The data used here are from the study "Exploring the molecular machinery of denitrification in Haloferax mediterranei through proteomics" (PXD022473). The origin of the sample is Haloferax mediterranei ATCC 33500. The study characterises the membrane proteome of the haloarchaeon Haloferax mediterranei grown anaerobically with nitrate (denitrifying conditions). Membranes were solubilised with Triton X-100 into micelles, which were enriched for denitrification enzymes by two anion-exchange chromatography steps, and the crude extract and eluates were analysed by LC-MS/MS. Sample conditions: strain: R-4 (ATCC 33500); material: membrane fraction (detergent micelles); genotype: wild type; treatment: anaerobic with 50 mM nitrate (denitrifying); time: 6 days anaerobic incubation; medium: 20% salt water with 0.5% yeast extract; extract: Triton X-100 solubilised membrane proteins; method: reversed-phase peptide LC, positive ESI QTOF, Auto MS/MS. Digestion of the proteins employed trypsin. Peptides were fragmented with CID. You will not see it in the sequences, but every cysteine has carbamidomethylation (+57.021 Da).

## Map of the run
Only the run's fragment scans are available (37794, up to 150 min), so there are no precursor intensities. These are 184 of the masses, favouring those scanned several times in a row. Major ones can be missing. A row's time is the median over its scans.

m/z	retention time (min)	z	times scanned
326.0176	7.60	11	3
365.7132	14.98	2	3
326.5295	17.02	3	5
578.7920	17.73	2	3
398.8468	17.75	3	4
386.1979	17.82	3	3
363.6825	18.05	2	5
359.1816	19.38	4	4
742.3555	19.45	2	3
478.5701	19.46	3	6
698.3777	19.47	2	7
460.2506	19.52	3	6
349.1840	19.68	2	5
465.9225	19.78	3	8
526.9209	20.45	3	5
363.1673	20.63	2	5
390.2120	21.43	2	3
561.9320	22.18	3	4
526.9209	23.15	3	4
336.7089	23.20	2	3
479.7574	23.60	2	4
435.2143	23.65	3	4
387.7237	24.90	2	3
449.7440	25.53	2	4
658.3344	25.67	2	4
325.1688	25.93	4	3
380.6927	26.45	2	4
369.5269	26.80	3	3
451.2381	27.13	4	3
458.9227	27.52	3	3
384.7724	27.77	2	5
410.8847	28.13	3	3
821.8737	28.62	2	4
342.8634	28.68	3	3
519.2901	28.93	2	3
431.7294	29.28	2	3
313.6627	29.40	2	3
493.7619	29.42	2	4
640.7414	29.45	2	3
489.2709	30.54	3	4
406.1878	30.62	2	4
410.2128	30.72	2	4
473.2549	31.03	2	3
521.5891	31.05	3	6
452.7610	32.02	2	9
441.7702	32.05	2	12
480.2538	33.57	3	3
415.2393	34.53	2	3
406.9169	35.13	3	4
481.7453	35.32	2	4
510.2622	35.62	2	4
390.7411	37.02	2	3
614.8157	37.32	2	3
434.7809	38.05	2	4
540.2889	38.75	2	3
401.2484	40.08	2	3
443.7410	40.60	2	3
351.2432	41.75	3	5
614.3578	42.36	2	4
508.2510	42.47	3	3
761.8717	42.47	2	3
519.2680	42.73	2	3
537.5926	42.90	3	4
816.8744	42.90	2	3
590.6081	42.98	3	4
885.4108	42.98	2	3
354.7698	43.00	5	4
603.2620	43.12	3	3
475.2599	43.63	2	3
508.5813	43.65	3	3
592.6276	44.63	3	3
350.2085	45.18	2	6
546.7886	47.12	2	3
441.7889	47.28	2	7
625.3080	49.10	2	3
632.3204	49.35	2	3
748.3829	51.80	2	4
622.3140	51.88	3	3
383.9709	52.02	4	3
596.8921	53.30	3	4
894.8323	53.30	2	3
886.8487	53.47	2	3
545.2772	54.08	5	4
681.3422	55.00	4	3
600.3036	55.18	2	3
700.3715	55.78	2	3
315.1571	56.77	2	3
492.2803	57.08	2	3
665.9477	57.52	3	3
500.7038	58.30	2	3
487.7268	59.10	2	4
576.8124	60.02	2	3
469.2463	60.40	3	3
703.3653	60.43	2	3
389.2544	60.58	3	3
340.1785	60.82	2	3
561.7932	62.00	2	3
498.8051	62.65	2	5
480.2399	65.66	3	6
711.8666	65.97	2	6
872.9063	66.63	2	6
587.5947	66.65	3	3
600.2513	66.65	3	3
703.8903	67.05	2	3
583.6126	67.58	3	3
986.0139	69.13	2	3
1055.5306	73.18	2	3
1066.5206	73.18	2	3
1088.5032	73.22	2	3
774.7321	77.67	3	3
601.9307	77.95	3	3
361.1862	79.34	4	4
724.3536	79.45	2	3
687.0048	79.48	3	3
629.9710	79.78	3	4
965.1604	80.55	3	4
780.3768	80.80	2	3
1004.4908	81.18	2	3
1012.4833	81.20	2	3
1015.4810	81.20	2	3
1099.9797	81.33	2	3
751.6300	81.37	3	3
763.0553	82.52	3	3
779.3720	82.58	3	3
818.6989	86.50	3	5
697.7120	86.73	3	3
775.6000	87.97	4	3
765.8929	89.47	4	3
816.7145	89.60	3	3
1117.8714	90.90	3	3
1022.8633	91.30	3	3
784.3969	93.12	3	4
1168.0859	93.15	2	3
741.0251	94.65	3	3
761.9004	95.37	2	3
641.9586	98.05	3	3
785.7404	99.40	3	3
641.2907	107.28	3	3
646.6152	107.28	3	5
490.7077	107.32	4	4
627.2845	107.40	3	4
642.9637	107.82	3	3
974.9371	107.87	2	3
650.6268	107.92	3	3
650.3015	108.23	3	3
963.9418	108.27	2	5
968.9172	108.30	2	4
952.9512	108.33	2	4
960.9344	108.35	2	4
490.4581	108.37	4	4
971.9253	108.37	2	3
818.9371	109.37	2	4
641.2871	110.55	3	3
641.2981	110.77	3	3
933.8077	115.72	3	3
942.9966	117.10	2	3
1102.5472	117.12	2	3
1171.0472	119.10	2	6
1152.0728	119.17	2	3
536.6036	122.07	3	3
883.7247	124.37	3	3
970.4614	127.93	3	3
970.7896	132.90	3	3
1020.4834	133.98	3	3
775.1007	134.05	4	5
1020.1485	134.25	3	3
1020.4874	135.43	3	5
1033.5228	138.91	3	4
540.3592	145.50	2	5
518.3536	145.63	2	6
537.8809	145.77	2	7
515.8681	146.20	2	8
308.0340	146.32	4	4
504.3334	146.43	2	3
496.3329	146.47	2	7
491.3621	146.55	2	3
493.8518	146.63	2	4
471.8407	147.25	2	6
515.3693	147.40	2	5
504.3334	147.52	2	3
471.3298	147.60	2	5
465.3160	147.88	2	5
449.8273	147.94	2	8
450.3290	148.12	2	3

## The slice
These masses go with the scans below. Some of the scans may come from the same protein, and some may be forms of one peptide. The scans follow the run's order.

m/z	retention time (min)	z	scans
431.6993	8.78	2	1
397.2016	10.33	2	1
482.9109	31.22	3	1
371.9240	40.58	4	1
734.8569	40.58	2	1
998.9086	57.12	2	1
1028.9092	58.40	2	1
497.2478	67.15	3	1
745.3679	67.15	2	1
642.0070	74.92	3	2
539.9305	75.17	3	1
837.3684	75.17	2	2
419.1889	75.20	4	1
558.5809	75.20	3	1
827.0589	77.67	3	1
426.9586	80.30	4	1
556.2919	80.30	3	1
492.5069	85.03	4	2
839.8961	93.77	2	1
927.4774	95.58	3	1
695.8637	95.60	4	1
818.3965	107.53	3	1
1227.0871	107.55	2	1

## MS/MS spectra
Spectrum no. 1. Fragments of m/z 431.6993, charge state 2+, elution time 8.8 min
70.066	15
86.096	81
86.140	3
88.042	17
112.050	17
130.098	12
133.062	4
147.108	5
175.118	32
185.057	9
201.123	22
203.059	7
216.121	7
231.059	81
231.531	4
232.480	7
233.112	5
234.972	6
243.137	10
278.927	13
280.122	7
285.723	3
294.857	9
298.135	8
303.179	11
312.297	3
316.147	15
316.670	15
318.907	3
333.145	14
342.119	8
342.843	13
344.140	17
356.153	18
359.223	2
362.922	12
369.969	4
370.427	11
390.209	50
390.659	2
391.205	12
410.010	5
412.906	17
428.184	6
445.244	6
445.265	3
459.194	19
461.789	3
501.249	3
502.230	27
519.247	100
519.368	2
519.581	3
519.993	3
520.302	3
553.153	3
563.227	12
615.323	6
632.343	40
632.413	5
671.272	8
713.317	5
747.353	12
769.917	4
ID: DDLESQR
Match probability: 0.99
From: HEAT repeat domain-containing protein (HFX_1018, I3R3C6)
Interpreted peaks:
| m/z | ion |
|---|---|
| 86.096 | imm L/I |
| 175.118 | y1 |
| 231.059 | b2 |
| 303.179 | y2 |
| 316.147 | a3 |
| 316.670 | y5++ |
| 344.140 | b3 |
| 390.209 | y3 |
| 501.249 | y4-H2O |
| 502.230 | y4-NH3 |
| 519.247 | y4 |
| 632.343 | y5 |
| 747.353 | y6 |

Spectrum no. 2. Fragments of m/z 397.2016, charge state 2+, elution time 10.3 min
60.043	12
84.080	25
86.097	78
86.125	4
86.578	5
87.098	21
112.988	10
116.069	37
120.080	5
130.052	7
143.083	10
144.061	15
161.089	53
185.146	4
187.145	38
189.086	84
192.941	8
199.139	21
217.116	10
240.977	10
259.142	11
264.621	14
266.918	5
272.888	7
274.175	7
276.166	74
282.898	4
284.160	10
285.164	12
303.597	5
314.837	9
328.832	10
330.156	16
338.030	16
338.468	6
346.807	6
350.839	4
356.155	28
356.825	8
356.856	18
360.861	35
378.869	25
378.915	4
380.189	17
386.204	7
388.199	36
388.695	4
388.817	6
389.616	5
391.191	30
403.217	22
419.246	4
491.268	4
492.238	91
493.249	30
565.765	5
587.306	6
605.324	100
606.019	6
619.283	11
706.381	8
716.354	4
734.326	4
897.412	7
ID: STITDTR
Match probability: 0.90
From: HEAT repeat domain-containing protein (HFX_1018, I3R3C6)
Interpreted peaks:
| m/z | ion |
|---|---|
| 60.043 | imm S |
| 86.097 | imm L/I |
| 161.089 | a2 |
| 189.086 | b2 |
| 259.142 | y2-NH3 |
| 274.175 | a3 |
| 276.166 | y2 |
| 284.160 | b3-H2O |
| 388.199 | precursor-H2O++ |
| 388.695 | precursor-NH3++ |
| 391.191 | y3 |
| 403.217 | b4 |
| 492.238 | y4 |
| 587.306 | y5-H2O |
| 605.324 | y5 |
| 619.283 | b6 |

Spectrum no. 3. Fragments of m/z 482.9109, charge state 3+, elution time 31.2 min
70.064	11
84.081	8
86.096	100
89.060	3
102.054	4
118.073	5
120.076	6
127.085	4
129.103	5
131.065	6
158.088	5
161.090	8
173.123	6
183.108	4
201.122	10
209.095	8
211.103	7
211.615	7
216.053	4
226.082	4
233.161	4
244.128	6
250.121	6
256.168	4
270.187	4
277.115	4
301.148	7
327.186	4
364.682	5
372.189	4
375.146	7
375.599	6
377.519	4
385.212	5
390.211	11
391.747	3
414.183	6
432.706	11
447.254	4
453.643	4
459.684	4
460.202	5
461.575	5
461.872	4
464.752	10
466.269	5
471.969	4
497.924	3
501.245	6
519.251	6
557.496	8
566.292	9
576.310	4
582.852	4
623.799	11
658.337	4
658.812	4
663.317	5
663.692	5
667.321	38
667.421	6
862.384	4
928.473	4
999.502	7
Compared with scan 1, this peptide measures about 584.33 Da heavier. Shared peaks include scan 1's y3 and y4. Shifted by that mass: that scan's b3 to 928.473 (b8 here).
ID: LSDLRDDLESQR
Match probability: 0.99
From: HEAT repeat domain-containing protein (HFX_1018, I3R3C6)
Interpreted peaks:
| m/z | ion |
|---|---|
| 86.096 | imm L/I |
| 102.054 | imm E |
| 201.122 | b2 |
| 390.211 | y3 |
| 501.245 | y4-H2O |
| 519.251 | y4 |
| 566.292 | y9++ |
| 623.799 | y10++ |
| 658.812 | y11-NH3++ |
| 667.321 | y11++ |
| 862.384 | y7 |
| 928.473 | b8 |

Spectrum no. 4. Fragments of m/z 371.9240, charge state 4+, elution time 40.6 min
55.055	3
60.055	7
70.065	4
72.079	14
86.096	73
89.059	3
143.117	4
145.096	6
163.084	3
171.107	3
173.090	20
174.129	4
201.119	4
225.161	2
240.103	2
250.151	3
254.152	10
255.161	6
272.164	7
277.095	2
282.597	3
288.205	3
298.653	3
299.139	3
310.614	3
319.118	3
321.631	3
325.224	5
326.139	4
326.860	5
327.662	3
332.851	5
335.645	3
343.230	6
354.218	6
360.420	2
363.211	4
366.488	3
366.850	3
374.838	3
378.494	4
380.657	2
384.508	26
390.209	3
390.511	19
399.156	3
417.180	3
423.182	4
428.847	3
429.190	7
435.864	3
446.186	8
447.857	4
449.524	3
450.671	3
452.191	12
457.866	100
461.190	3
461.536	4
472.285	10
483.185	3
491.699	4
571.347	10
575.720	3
ID: no reliable match

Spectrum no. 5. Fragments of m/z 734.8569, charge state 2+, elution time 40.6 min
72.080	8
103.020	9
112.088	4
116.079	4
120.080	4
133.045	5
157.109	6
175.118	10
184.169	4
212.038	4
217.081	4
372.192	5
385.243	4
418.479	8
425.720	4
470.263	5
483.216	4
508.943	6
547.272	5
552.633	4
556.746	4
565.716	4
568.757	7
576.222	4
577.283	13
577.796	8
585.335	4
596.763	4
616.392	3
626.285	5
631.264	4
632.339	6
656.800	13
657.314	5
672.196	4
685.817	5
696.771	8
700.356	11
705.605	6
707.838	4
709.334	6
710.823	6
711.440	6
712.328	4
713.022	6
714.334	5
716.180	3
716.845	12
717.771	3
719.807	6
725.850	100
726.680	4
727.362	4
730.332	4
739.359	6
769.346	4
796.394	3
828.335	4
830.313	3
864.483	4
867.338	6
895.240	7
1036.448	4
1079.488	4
ID: LSDLRDDLESQR plus a sodium ion in place of a proton (+21.982 Da), site not determined
Match probability: 0.90
From: HEAT repeat domain-containing protein (HFX_1018, I3R3C6)
Interpreted peaks:
| m/z | ion |
|---|---|
| 112.088 | imm R-NH3 |
| 157.109 | y1-H2O |
| 175.118 | y1 |
| 372.192 | y3-H2O |
| 577.283 | y9++ |
| 585.335 | b5 |
| 626.285 | y10-NH3++ |
| 632.339 | y5 |
| 700.356 | b6 |
| 725.850 | precursor-H2O++ |
| 769.346 | y6 |
| 867.338 | y7-NH3 |
| 1079.488 | b9 |

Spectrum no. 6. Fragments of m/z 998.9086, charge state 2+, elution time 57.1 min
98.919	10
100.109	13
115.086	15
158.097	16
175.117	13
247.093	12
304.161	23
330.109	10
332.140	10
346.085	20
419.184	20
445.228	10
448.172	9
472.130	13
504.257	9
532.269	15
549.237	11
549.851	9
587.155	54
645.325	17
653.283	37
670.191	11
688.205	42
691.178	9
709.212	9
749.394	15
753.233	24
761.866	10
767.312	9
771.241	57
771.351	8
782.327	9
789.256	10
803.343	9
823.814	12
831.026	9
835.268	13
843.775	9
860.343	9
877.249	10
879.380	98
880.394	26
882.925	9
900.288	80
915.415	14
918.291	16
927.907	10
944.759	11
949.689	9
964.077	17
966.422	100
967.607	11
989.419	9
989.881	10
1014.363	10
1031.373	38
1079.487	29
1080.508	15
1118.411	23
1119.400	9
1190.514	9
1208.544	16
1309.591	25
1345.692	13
ID: S(-18.01)DGDDDTTELSPESFDER
Match probability: 0.20
Alternative assignments: SD(-18.01)GDDDTTELSPESFDER (0.20); SDGD(-18.01)DDTTELSPESFDER (0.20); SDGDD(-18.01)DTTELSPESFDER (0.20)
From: HEAT repeat domain-containing protein (HFX_1018, I3R3C6), if the peptide is right
Interpreted peaks for the first candidate:
| m/z | ion |
|---|---|
| 175.117 | y1 |
| 304.161 | y2 |
| 346.085 | int. DDD |
| 419.184 | y3 |
| 445.228 | int. TTEL |
| 472.130 | b5 |
| 549.237 | y4-NH3 |
| 587.155 | b6 |
| 653.283 | y5 |
| 670.191 | b7-H2O |
| 688.205 | b7 |
| 771.241 | b8-H2O |
| 782.327 | y6 |
| 789.256 | b8 |
| 879.380 | y7 |
| 900.288 | b9-H2O |
| 918.291 | b9 |
| 966.422 | y8 |
| 989.881 | precursor-H2O++ |
| 1031.373 | b10 |
| 1079.487 | y9 |
| 1118.411 | b11 |
| 1190.514 | y10-H2O |
| 1208.544 | y10 |
| 1309.591 | y11 |

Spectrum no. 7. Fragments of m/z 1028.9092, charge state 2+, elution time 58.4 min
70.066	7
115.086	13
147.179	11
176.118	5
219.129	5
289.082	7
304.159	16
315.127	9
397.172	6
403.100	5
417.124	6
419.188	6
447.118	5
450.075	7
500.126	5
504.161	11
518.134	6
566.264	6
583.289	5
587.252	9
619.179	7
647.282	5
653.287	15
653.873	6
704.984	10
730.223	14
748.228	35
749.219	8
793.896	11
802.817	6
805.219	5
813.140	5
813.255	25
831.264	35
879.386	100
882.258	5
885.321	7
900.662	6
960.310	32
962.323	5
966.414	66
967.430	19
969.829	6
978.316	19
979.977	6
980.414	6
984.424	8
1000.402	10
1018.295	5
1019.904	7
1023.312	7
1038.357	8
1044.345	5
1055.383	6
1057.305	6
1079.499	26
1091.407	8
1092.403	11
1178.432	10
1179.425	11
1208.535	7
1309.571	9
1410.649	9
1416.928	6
ID: (+42.01)-SDGDDDTTELSPESFDER
Match probability: 0.99
From: HEAT repeat domain-containing protein (HFX_1018, I3R3C6)
Interpreted peaks:
| m/z | ion |
|---|---|
| 70.066 | imm P |
| 304.159 | y2 |
| 417.124 | b4 |
| 419.188 | y3 |
| 566.264 | y4 |
| 653.287 | y5 |
| 730.223 | b7-H2O |
| 748.228 | b7 |
| 831.264 | b8-H2O |
| 879.386 | y7 |
| 960.310 | b9-H2O |
| 966.414 | y8 |
| 978.316 | b9 |
| 1019.904 | precursor-H2O++ |
| 1079.499 | y9 |
| 1091.407 | b10 |
| 1092.403 | b10 13C |
| 1178.432 | b11 |
| 1179.425 | b11 13C |
| 1208.535 | y10 |
| 1309.571 | y11 |
| 1410.649 | y12 |

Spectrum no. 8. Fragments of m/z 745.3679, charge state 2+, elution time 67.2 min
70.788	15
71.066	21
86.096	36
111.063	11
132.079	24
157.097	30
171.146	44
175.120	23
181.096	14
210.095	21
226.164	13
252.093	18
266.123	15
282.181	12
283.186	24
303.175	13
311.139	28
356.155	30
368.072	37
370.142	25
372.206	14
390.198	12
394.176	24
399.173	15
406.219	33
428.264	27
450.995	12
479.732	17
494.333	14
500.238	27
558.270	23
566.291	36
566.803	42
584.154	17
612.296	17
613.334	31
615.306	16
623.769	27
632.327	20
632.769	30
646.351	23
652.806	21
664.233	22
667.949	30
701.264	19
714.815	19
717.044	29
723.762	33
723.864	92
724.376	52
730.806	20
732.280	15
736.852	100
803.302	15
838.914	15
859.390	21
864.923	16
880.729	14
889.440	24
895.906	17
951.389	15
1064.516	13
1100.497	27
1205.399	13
ID: unassigned

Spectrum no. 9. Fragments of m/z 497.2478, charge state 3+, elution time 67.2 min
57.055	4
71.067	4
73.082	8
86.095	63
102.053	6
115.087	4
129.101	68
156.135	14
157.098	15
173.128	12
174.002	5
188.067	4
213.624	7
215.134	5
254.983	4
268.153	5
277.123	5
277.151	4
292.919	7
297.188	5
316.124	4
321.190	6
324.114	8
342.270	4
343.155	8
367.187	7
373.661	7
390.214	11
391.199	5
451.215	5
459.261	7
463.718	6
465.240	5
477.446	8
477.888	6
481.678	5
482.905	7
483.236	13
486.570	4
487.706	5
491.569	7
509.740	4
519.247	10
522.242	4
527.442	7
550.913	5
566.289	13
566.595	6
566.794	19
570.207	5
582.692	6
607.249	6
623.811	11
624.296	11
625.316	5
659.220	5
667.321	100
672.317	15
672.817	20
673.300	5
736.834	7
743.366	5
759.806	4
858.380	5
Relative to scan 3, this peptide measures about 43.01 Da heavier. Shared peaks include that scan's y3, y4, y9++, y10++ and y11++.
ID: (+43.01)-LSDLRDDLESQR
Match probability: 0.80
From: HEAT repeat domain-containing protein (HFX_1018, I3R3C6), if the peptide is right
Interpreted peaks:
| m/z | ion |
|---|---|
| 86.095 | imm L/I |
| 102.053 | imm E |
| 129.101 | a1 |
| 157.098 | b1 |
| 390.214 | y3 |
| 491.569 | precursor-NH3+++ |
| 509.740 | y8++ |
| 519.247 | y4 |
| 566.289 | y9++ |
| 623.811 | y10++ |
| 667.321 | y11++ |
| 743.366 | b6 |
| 858.380 | b7 |

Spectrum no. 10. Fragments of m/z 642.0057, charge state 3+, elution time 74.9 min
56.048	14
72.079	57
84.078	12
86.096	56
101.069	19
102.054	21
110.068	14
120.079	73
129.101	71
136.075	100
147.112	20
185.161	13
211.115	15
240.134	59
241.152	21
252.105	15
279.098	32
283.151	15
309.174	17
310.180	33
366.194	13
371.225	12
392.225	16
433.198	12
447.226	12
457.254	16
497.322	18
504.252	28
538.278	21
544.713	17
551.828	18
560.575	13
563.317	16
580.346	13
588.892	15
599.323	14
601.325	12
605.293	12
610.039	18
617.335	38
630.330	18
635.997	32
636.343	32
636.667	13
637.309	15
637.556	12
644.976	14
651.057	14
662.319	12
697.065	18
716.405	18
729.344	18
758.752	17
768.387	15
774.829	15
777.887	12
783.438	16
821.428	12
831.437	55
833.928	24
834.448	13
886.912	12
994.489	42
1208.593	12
ID: EKLQVQGFYDVLGHYK
Match probability: 0.99
From: HEAT repeat domain-containing protein (HFX_1018, I3R3C6)
Interpreted peaks:
| m/z | ion |
|---|---|
| 72.079 | imm V |
| 86.096 | imm L/I |
| 101.069 | imm Q |
| 102.054 | a1 |
| 120.079 | imm F |
| 129.101 | y1-H2O |
| 136.075 | imm Y |
| 147.112 | y1 |
| 240.134 | b2-H2O |
| 279.098 | int. YD |
| 309.174 | y5++ |
| 310.180 | y2 |
| 371.225 | b3 |
| 392.225 | b7++ |
| 447.226 | y3 |
| 504.252 | y4 |
| 538.278 | b9-H2O++ |
| 580.346 | b5-H2O |
| 617.335 | y5 |
| 635.997 | precursor-H2O+++ |
| 716.405 | y6 |
| 768.387 | y13-H2O++ |
| 783.438 | b7 |
| 831.437 | y7 |
| 833.928 | y14++ |
| 994.489 | y8 |
| 1208.593 | b10 |

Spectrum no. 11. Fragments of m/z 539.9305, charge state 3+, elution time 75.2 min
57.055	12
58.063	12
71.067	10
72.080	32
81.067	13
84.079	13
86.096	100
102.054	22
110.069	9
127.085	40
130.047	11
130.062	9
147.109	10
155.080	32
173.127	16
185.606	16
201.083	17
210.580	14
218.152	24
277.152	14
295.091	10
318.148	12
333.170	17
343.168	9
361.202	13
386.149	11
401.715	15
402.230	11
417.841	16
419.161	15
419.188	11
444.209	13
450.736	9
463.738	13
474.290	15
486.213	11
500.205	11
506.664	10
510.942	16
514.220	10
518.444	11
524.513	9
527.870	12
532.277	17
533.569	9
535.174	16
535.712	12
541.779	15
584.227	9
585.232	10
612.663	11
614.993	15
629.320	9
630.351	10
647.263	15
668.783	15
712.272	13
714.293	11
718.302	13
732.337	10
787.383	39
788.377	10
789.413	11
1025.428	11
ID: GPYAEEAIETLE(-18.01)DAK
Match probability: 0.45
Alternative assignments: GPYAEEAIET(-18.01)LEDAK (0.20); GPYAEEAIE(-18.01)TLEDAK (0.15); GPYAEEAIETLED(-18.01)AK (0.05)
From: HEAT repeat domain-containing protein (HFX_1018, I3R3C6)
Interpreted peaks for the first candidate:
| m/z | ion |
|---|---|
| 84.079 | imm K-NH3 |
| 86.096 | imm L/I |
| 102.054 | imm E |
| 127.085 | a2 |
| 155.080 | b2 |
| 218.152 | y2 |
| 318.148 | b3 |
| 444.209 | y4 |
| 450.736 | y8++ |
| 500.205 | b5-H2O |
| 541.779 | y10-H2O++ |
| 647.263 | b6 |
| 718.302 | b7 |
| 732.337 | y13++ |
| 787.383 | y7 |

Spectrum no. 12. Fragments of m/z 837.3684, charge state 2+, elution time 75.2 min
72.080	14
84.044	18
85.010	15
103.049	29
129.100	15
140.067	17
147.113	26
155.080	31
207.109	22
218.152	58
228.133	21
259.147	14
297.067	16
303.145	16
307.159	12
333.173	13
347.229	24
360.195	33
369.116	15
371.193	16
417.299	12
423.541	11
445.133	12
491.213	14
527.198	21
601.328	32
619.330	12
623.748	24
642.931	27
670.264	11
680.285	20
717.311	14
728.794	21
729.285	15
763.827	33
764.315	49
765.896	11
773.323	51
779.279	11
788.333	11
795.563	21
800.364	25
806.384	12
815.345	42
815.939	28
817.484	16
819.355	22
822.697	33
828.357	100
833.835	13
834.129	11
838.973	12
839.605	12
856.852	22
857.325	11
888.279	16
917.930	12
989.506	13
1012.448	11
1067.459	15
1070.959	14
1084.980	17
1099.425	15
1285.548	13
ID: GPYAEEAIETLEDAK with a calcium ion in place of two protons (+37.947 Da) (unlocalised)
Match probability: 0.90
From: HEAT repeat domain-containing protein (HFX_1018, I3R3C6)
Interpreted peaks:
| m/z | ion |
|---|---|
| 84.044 | imm E-H2O |
| 129.100 | y1-H2O |
| 147.113 | y1 |
| 155.080 | b2 |
| 218.152 | y2 |
| 333.173 | y3 |
| 828.357 | precursor-H2O++ |
| 989.506 | y9 |
| 1099.425 | b10 |
| 1285.548 | y11 |

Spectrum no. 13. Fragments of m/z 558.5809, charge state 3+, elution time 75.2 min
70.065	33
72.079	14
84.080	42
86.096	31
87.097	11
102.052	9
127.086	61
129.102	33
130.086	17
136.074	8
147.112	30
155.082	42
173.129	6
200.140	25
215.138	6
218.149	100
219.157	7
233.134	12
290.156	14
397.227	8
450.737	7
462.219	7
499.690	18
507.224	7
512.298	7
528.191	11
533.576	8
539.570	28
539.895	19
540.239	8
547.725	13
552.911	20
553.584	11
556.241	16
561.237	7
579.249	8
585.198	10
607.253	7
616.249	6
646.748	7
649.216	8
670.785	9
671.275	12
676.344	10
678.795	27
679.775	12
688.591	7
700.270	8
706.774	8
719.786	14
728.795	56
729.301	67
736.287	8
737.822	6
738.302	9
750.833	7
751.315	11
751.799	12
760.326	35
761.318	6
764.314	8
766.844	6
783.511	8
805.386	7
Same neutral mass as scan 12, in a different charge state and at about the same time. Shared peaks include scan 12's b2, y1 and y2.
ID: GPYAEEAIETLEDAK with a calcium ion in place of two protons (+37.947 Da) (unlocalised)
Match probability: 0.90
From: HEAT repeat domain-containing protein (HFX_1018, I3R3C6)
Interpreted peaks:
| m/z | ion |
|---|---|
| 70.065 | imm P |
| 84.080 | imm K-NH3 |
| 86.096 | imm L/I |
| 127.086 | a2 |
| 129.102 | y1-H2O |
| 130.086 | y1-NH3 |
| 136.074 | imm Y |
| 147.112 | y1 |
| 155.082 | b2 |
| 200.140 | y2-H2O |
| 215.138 | int. TL |
| 218.149 | y2 |
| 450.737 | y8-H2O++ |
| 462.219 | y4 |
| 539.570 | y14+++ |
| 676.344 | y6 |
| 678.795 | y12++ |
| 751.315 | y13-H2O++ |
| 760.326 | y13++ |
| 805.386 | y7 |

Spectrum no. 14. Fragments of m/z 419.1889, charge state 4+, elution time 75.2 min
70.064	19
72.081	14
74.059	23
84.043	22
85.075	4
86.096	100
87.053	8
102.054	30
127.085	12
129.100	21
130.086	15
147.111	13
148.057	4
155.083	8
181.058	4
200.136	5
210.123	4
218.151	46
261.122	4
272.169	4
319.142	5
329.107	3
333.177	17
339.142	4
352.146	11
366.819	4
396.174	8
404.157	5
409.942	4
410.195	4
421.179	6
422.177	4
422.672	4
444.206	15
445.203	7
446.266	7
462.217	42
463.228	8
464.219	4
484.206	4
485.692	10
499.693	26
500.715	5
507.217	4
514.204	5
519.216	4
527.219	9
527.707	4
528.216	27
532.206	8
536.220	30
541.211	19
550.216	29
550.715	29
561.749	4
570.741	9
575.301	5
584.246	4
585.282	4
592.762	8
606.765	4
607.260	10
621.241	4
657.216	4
ID: GPYAEEAIETLEDAK + a calcium ion in place of two protons (+37.947 Da) (site open)
Match probability: 0.40
From: HEAT repeat domain-containing protein (HFX_1018, I3R3C6), if the peptide is right
Interpreted peaks:
| m/z | ion |
|---|---|
| 70.064 | imm P |
| 74.059 | y1++ |
| 84.043 | imm E-H2O |
| 86.096 | imm L/I |
| 102.054 | imm E |
| 127.085 | a2 |
| 130.086 | y1-NH3 |
| 147.111 | y1 |
| 155.083 | b2 |
| 218.151 | y2 |
| 333.177 | y3 |
| 444.206 | y4-H2O |
| 462.217 | y4 |
| 575.301 | y5 |

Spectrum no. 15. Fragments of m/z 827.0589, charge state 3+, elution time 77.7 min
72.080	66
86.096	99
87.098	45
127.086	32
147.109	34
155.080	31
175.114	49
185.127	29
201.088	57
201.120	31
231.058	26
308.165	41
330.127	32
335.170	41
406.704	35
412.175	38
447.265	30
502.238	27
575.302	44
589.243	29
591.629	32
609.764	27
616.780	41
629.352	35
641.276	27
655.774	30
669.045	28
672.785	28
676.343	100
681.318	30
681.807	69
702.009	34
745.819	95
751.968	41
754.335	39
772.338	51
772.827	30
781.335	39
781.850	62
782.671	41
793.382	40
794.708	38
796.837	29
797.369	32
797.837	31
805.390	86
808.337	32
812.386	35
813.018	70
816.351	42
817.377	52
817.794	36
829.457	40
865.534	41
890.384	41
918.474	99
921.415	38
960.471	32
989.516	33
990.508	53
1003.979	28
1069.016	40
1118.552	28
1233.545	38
ID: DDLESQRGPYAEEAIETLEDAK
Match probability: 0.90
From: HEAT repeat domain-containing protein (HFX_1018, I3R3C6)
Interpreted peaks:
| m/z | ion |
|---|---|
| 86.096 | imm L/I |
| 201.120 | y2-NH3 |
| 231.058 | b2 |
| 330.127 | int. AEE |
| 575.302 | y5 |
| 616.780 | b11++ |
| 672.785 | b12-NH3++ |
| 676.343 | y6 |
| 745.819 | b13++ |
| 772.338 | b14-H2O++ |
| 772.827 | b14-NH3++ |
| 781.335 | b14++ |
| 805.390 | y7 |
| 918.474 | y8 |
| 960.471 | y17++ |
| 989.516 | y9 |
| 1003.979 | y18++ |
| 1118.552 | y10 |

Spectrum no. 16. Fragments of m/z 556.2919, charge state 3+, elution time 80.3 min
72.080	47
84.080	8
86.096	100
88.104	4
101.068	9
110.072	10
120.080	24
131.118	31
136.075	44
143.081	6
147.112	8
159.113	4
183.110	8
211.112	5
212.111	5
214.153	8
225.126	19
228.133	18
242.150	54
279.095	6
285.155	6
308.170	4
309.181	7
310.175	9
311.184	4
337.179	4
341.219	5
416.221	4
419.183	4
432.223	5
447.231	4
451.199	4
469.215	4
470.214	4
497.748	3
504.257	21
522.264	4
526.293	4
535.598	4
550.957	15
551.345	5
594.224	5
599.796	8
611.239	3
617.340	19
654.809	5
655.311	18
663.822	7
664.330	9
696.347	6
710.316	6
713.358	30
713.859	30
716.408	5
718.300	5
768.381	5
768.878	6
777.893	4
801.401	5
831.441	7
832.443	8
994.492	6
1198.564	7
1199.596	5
Against scan 10, this peptide measures about 257.14 Da lighter. Recurring here: scan 10's y1, y2, y3, y4, y5, y6, y7 and y8. Moved by the same mass: that scan's b7 to 526.293 (b5 here).
ID: LQVQGFYDVLGHYK
Match probability: 0.99
From: HEAT repeat domain-containing protein (HFX_1018, I3R3C6)
Interpreted peaks:
| m/z | ion |
|---|---|
| 72.080 | imm V |
| 84.080 | imm K-NH3 |
| 86.096 | imm L/I |
| 110.072 | imm H |
| 120.080 | imm F |
| 136.075 | imm Y |
| 147.112 | y1 |
| 214.153 | a2 |
| 225.126 | b2-NH3 |
| 228.133 | int. QV |
| 242.150 | b2 |
| 279.095 | int. YD |
| 285.155 | int. VQG |
| 308.170 | int. LGH |
| 310.175 | y2 |
| 341.219 | b3 |
| 416.221 | y7++ |
| 432.223 | int. VQGF |
| 447.231 | y3 |
| 497.748 | y8++ |
| 504.257 | y4 |
| 526.293 | b5 |
| 599.796 | y10++ |
| 617.340 | y5 |
| 655.311 | y11-NH3++ |
| 663.822 | y11++ |
| 664.330 | y11++ 13C |
| 713.358 | y12++ |
| 713.859 | y12++ 13C |
| 716.408 | y6 |
| 768.381 | y13-H2O++ |
| 768.878 | y13-NH3++ |
| 831.441 | y7 |
| 994.492 | y8 |

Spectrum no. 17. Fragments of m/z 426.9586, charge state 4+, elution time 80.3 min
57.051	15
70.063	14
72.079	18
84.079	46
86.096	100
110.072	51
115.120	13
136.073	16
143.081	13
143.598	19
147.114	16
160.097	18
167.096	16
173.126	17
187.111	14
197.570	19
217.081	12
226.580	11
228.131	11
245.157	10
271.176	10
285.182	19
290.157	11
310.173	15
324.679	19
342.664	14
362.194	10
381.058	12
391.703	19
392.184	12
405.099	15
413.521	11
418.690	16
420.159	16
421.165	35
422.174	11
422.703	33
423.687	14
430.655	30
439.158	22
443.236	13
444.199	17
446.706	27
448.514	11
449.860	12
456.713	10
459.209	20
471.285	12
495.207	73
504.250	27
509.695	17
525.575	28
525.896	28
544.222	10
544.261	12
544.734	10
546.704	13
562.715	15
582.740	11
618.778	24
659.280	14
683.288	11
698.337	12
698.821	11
ID: unknown

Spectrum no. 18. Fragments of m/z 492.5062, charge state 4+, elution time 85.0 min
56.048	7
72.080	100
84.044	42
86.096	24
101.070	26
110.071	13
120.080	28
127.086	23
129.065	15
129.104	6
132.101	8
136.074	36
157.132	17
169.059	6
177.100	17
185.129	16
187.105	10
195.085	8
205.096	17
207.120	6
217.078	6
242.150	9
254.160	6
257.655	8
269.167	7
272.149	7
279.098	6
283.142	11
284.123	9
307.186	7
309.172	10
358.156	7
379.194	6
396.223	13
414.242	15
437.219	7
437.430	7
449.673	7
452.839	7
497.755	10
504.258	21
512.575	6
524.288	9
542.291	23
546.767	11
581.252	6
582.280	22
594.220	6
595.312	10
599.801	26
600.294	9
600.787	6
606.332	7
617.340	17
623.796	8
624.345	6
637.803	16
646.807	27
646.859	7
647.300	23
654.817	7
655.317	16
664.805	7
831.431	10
ID: (+43.01)-EKLQVQGFYDVLGHYK
Match probability: 0.25
Alternative assignments: EK(+43.01)LQVQGFYDVLGHYK (0.15)
From: HEAT repeat domain-containing protein (HFX_1018, I3R3C6), if the peptide is right
Interpreted peaks for the first candidate:
| m/z | ion |
|---|---|
| 72.080 | imm V |
| 84.044 | imm E-H2O |
| 86.096 | imm L/I |
| 101.070 | imm Q |
| 110.071 | imm H |
| 120.080 | imm F |
| 129.104 | y1-H2O |
| 136.074 | imm Y |
| 205.096 | int. GF |
| 242.150 | int. LQ |
| 279.098 | int. YD |
| 283.142 | b2-H2O |
| 284.123 | b2-NH3 |
| 309.172 | y5++ |
| 396.223 | b3-H2O |
| 414.242 | b3 |
| 497.755 | y8++ |
| 504.258 | y4 |
| 524.288 | b4-H2O |
| 542.291 | b4 |
| 599.801 | y10++ |
| 617.340 | y5 |
| 624.345 | b5-NH3 |
| 654.817 | y11-H2O++ |
| 655.317 | y11-NH3++ |
| 831.431 | y7 |

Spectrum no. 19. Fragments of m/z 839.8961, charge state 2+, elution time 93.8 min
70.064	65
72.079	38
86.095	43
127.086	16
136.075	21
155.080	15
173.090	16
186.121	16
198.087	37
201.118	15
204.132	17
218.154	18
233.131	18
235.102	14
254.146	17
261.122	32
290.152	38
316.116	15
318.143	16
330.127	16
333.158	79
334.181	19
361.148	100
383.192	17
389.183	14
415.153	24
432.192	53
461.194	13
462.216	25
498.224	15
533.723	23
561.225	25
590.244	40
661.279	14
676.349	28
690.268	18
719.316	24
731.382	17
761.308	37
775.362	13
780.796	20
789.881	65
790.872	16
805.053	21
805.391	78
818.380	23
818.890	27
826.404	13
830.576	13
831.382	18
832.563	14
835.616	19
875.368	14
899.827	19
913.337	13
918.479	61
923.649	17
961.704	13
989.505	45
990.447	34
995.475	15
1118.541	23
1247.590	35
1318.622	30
Compared with scan 13, the neutral mass is about 5.06 Da heavier. The peaks in common include that scan's y4, y6 and y7.
ID: (+43.01)-GPYAEEAIETLEDAK
Match probability: 0.90
From: HEAT repeat domain-containing protein (HFX_1018, I3R3C6)
Interpreted peaks:
| m/z | ion |
|---|---|
| 70.064 | imm P |
| 86.095 | imm L/I |
| 136.075 | imm Y |
| 198.087 | b2 |
| 201.118 | y2-NH3 |
| 261.122 | int. PY |
| 330.127 | int. AEE |
| 333.158 | a3 |
| 361.148 | b3 |
| 432.192 | b4 |
| 462.216 | y4 |
| 561.225 | b5 |
| 590.244 | int. PYAEE |
| 661.279 | int. PYAEEA |
| 676.349 | y6 |
| 690.268 | b6 |
| 761.308 | b7 |
| 789.881 | y14++ |
| 805.391 | y7 |
| 831.382 | precursor-NH3++ |
| 918.479 | y8 |
| 989.505 | y9 |
| 1118.541 | y10 |
| 1247.590 | y11 |
| 1318.622 | y12 |

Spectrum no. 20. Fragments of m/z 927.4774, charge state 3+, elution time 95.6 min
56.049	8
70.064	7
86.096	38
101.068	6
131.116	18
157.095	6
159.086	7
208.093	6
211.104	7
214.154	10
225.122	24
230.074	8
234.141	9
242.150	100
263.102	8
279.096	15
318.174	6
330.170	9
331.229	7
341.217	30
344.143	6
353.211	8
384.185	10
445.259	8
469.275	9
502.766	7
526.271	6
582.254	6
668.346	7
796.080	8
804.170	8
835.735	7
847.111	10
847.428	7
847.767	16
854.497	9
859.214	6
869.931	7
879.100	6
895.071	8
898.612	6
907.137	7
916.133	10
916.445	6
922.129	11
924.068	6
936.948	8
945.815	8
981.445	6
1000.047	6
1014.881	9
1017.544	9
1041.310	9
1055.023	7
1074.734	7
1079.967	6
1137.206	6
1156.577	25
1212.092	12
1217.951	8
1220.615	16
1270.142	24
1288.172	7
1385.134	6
Against scan 16, this peptide measures about 1113.56 Da heavier. Shared peaks include that scan's b2 and b3. Shifted by that mass, divided by the ion's charge: that scan's y10++ to 1156.577 (y20++ here), y12++ to 1270.142 (y22++ here).
ID: LQVQGFYDVLGHYKDYPPELSALK
Match probability: 0.90
From: HEAT repeat domain-containing protein (HFX_1018, I3R3C6)
Interpreted peaks:
| m/z | ion |
|---|---|
| 70.064 | imm P |
| 86.096 | imm L/I |
| 214.154 | a2 |
| 225.122 | b2-NH3 |
| 242.150 | b2 |
| 279.096 | int. YD |
| 331.229 | y3 |
| 341.217 | b3 |
| 469.275 | b4 |
| 854.497 | y8 |
| 1017.544 | y9 |
| 1156.577 | y20++ |
| 1212.092 | y21-NH3++ |
| 1220.615 | b11 |
| 1270.142 | y22++ |

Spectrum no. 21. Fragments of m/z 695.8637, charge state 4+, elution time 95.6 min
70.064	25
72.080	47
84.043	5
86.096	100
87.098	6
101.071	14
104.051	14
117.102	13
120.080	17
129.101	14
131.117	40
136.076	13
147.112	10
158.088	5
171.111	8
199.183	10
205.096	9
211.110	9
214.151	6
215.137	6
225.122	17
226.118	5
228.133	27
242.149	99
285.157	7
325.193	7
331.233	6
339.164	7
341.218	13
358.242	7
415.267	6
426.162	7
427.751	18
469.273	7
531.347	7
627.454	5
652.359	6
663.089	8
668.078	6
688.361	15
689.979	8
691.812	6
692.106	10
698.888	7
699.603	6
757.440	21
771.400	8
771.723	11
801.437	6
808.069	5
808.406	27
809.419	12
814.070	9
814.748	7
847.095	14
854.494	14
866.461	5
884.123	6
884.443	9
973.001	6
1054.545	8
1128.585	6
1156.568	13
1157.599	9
The same neutral mass as scan 20, at another charge and at about the same time. Shared peaks include scan 20's b2, b3, b4, y3, y8 and y20++.
ID: LQVQGFYDVLGHYKDYPPELSALK
Match probability: 0.90
From: HEAT repeat domain-containing protein (HFX_1018, I3R3C6)
Interpreted peaks:
| m/z | ion |
|---|---|
| 70.064 | imm P |
| 72.080 | imm V |
| 84.043 | imm E-H2O |
| 86.096 | imm L/I |
| 87.098 | imm L/I 13C |
| 101.071 | imm Q |
| 120.080 | imm F |
| 129.101 | y1-H2O |
| 136.076 | imm Y |
| 147.112 | y1 |
| 171.111 | int. LG |
| 205.096 | int. GF |
| 214.151 | a2 |
| 225.122 | b2-NH3 |
| 228.133 | int. QV |
| 242.149 | b2 |
| 285.157 | int. VQG |
| 331.233 | y3 |
| 341.218 | b3 |
| 426.162 | int. FYD |
| 427.751 | y8++ |
| 469.273 | b4 |
| 531.347 | y5 |
| 757.440 | y7 |
| 809.419 | y14++ |
| 814.070 | y21+++ |
| 847.095 | y22+++ |
| 854.494 | y8 |
| 973.001 | y17++ |
| 1054.545 | y18++ |
| 1156.568 | y20++ |

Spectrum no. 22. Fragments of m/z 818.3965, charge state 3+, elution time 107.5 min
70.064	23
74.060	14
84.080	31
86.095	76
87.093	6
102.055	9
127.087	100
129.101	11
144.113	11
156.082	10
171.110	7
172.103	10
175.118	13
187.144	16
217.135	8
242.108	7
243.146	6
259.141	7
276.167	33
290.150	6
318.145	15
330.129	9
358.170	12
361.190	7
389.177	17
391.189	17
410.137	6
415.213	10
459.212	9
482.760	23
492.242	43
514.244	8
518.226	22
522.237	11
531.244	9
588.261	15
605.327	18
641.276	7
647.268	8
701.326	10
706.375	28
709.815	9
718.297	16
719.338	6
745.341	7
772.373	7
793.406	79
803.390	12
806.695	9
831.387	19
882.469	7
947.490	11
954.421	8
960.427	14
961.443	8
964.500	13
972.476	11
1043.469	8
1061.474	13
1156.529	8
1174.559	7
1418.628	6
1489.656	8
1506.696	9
Against scan 2, the neutral mass is about 1659.78 Da heavier. Recurring here: scan 2's y2, y3, y4 and y5.
ID: GPYAEEAIETLEDAK(+43.01)STITDTR
Match probability: 0.90
From: HEAT repeat domain-containing protein (HFX_1018, I3R3C6)
Interpreted peaks:
| m/z | ion |
|---|---|
| 70.064 | imm P |
| 74.060 | imm T |
| 86.095 | imm L/I |
| 102.055 | imm E |
| 127.087 | a2 |
| 175.118 | y1 |
| 243.146 | int. AK(+43.01) |
| 259.141 | y2-NH3 |
| 276.167 | y2 |
| 290.150 | a3 |
| 318.145 | b3 |
| 330.129 | int. AEE |
| 358.170 | int. DAK(+43.01) |
| 389.177 | b4 |
| 391.189 | y3 |
| 482.760 | y8++ |
| 492.242 | y4 |
| 518.226 | b5 |
| 605.327 | y5 |
| 647.268 | b6 |
| 706.375 | y6 |
| 718.297 | b7 |
| 793.406 | y7 |
| 803.390 | y14-NH3++ |
| 831.387 | b8 |
| 947.490 | y8-NH3 |
| 960.427 | b9 |
| 964.500 | y8 |
| 972.476 | b18-H2O++ |
| 1043.469 | b10-H2O |
| 1061.474 | b10 |
| 1174.559 | b11 |
| 1418.628 | b13 |
| 1489.656 | b14 |

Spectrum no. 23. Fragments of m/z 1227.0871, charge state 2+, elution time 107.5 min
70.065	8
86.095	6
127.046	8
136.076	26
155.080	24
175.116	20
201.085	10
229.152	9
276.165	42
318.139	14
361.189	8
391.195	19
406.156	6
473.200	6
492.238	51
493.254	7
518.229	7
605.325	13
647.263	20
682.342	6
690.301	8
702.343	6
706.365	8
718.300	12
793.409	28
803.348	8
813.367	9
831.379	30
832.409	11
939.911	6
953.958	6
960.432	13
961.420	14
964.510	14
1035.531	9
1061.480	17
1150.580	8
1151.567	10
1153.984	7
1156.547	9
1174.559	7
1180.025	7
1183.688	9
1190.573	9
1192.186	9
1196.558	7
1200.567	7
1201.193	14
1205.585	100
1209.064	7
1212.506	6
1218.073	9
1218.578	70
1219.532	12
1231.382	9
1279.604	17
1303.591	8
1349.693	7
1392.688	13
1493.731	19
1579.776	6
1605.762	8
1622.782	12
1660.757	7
The same neutral mass as scan 22, in a different charge state and at about the same time. Recurring here: that scan's y1, y2, y3, y4, y5, y6, y7 and y8.
ID: GPYAEEAIETLEDAK(+43.01)STITDTR
Match probability: 0.90
From: HEAT repeat domain-containing protein (HFX_1018, I3R3C6)
Interpreted peaks:
| m/z | ion |
|---|---|
| 70.065 | imm P |
| 86.095 | imm L/I |
| 136.076 | imm Y |
| 155.080 | b2 |
| 175.116 | y1 |
| 201.085 | int. AE |
| 276.165 | y2 |
| 318.139 | b3 |
| 391.195 | y3 |
| 492.238 | y4 |
| 518.229 | b5 |
| 605.325 | y5 |
| 647.263 | b6 |
| 690.301 | a7 |
| 706.365 | y6 |
| 718.300 | b7 |
| 793.409 | y7 |
| 813.367 | b8-H2O |
| 831.379 | b8 |
| 960.432 | b9 |
| 964.510 | y8 |
| 1035.531 | y9 |
| 1061.480 | b10 |
| 1150.580 | y10 |
| 1156.547 | b11-H2O |
| 1174.559 | b11 |
| 1218.073 | precursor-H2O++ |
| 1218.578 | precursor-NH3++ |
| 1279.604 | y11 |
| 1303.591 | b12 |
| 1392.688 | y12 |
| 1493.731 | y13 |
| 1605.762 | y14-NH3 |
| 1622.782 | y14 |
| 1660.757 | b15 |

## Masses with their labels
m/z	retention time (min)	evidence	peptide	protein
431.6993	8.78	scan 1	DDLESQR	HEAT repeat domain-containing protein (I3R3C6)
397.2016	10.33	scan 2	STITDTR	HEAT repeat domain-containing protein (I3R3C6)
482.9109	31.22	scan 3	LSDLRDDLESQR	HEAT repeat domain-containing protein (I3R3C6)
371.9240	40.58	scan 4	unknown	-
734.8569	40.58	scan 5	LSDLRDDLESQR and a sodium ion in place of a proton (+21.982 Da), position not fixed by the fragments	HEAT repeat domain-containing protein (I3R3C6)
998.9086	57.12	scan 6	S(-18.01)DGDDDTTELSPESFDER (only a guess)	HEAT repeat domain-containing protein (I3R3C6), if the peptide is right
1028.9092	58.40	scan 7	(+42.01)-SDGDDDTTELSPESFDER	HEAT repeat domain-containing protein (I3R3C6)
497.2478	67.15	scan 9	(+43.01)-LSDLRDDLESQR (uncertain)	HEAT repeat domain-containing protein (I3R3C6), if the peptide is right
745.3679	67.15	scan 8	unknown	-
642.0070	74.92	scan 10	EKLQVQGFYDVLGHYK	HEAT repeat domain-containing protein (I3R3C6)
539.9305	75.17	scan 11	GPYAEEAIETLE(-18.01)DAK (site uncertain)	HEAT repeat domain-containing protein (I3R3C6)
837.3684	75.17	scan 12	GPYAEEAIETLEDAK with a calcium ion in place of two protons (+37.947 Da); the site is not settled	HEAT repeat domain-containing protein (I3R3C6)
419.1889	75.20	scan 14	GPYAEEAIETLEDAK and a calcium ion in place of two protons (+37.947 Da), position not fixed by the fragments (only a guess)	HEAT repeat domain-containing protein (I3R3C6), if the peptide is right
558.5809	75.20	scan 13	GPYAEEAIETLEDAK, carrying a calcium ion in place of two protons (+37.947 Da) at an undetermined site	HEAT repeat domain-containing protein (I3R3C6)
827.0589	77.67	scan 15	DDLESQRGPYAEEAIETLEDAK	HEAT repeat domain-containing protein (I3R3C6)
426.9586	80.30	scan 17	unknown	-
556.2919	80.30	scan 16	LQVQGFYDVLGHYK	HEAT repeat domain-containing protein (I3R3C6)
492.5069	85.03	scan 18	(+43.01)-EKLQVQGFYDVLGHYK (only a guess)	HEAT repeat domain-containing protein (I3R3C6), if the peptide is right
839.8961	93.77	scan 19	(+43.01)-GPYAEEAIETLEDAK	HEAT repeat domain-containing protein (I3R3C6)
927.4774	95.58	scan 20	LQVQGFYDVLGHYKDYPPELSALK	HEAT repeat domain-containing protein (I3R3C6)
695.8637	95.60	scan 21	LQVQGFYDVLGHYKDYPPELSALK	HEAT repeat domain-containing protein (I3R3C6)
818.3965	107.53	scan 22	GPYAEEAIETLEDAK(+43.01)STITDTR	HEAT repeat domain-containing protein (I3R3C6)
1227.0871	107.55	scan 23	GPYAEEAIETLEDAK(+43.01)STITDTR	HEAT repeat domain-containing protein (I3R3C6)

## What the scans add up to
- Scans 1, 2, 3, 5, 7, 10, 11, 12, 13, 15, 16, 19, 20, 21, 22 and 23: 10 peptides of HEAT repeat domain-containing protein (HFX_1018, I3R3C6). These scans cover residues 2-19, 74-107 and 197-222 of its 420 residues. Scans 6, 9, 14 and 18 may belong here too.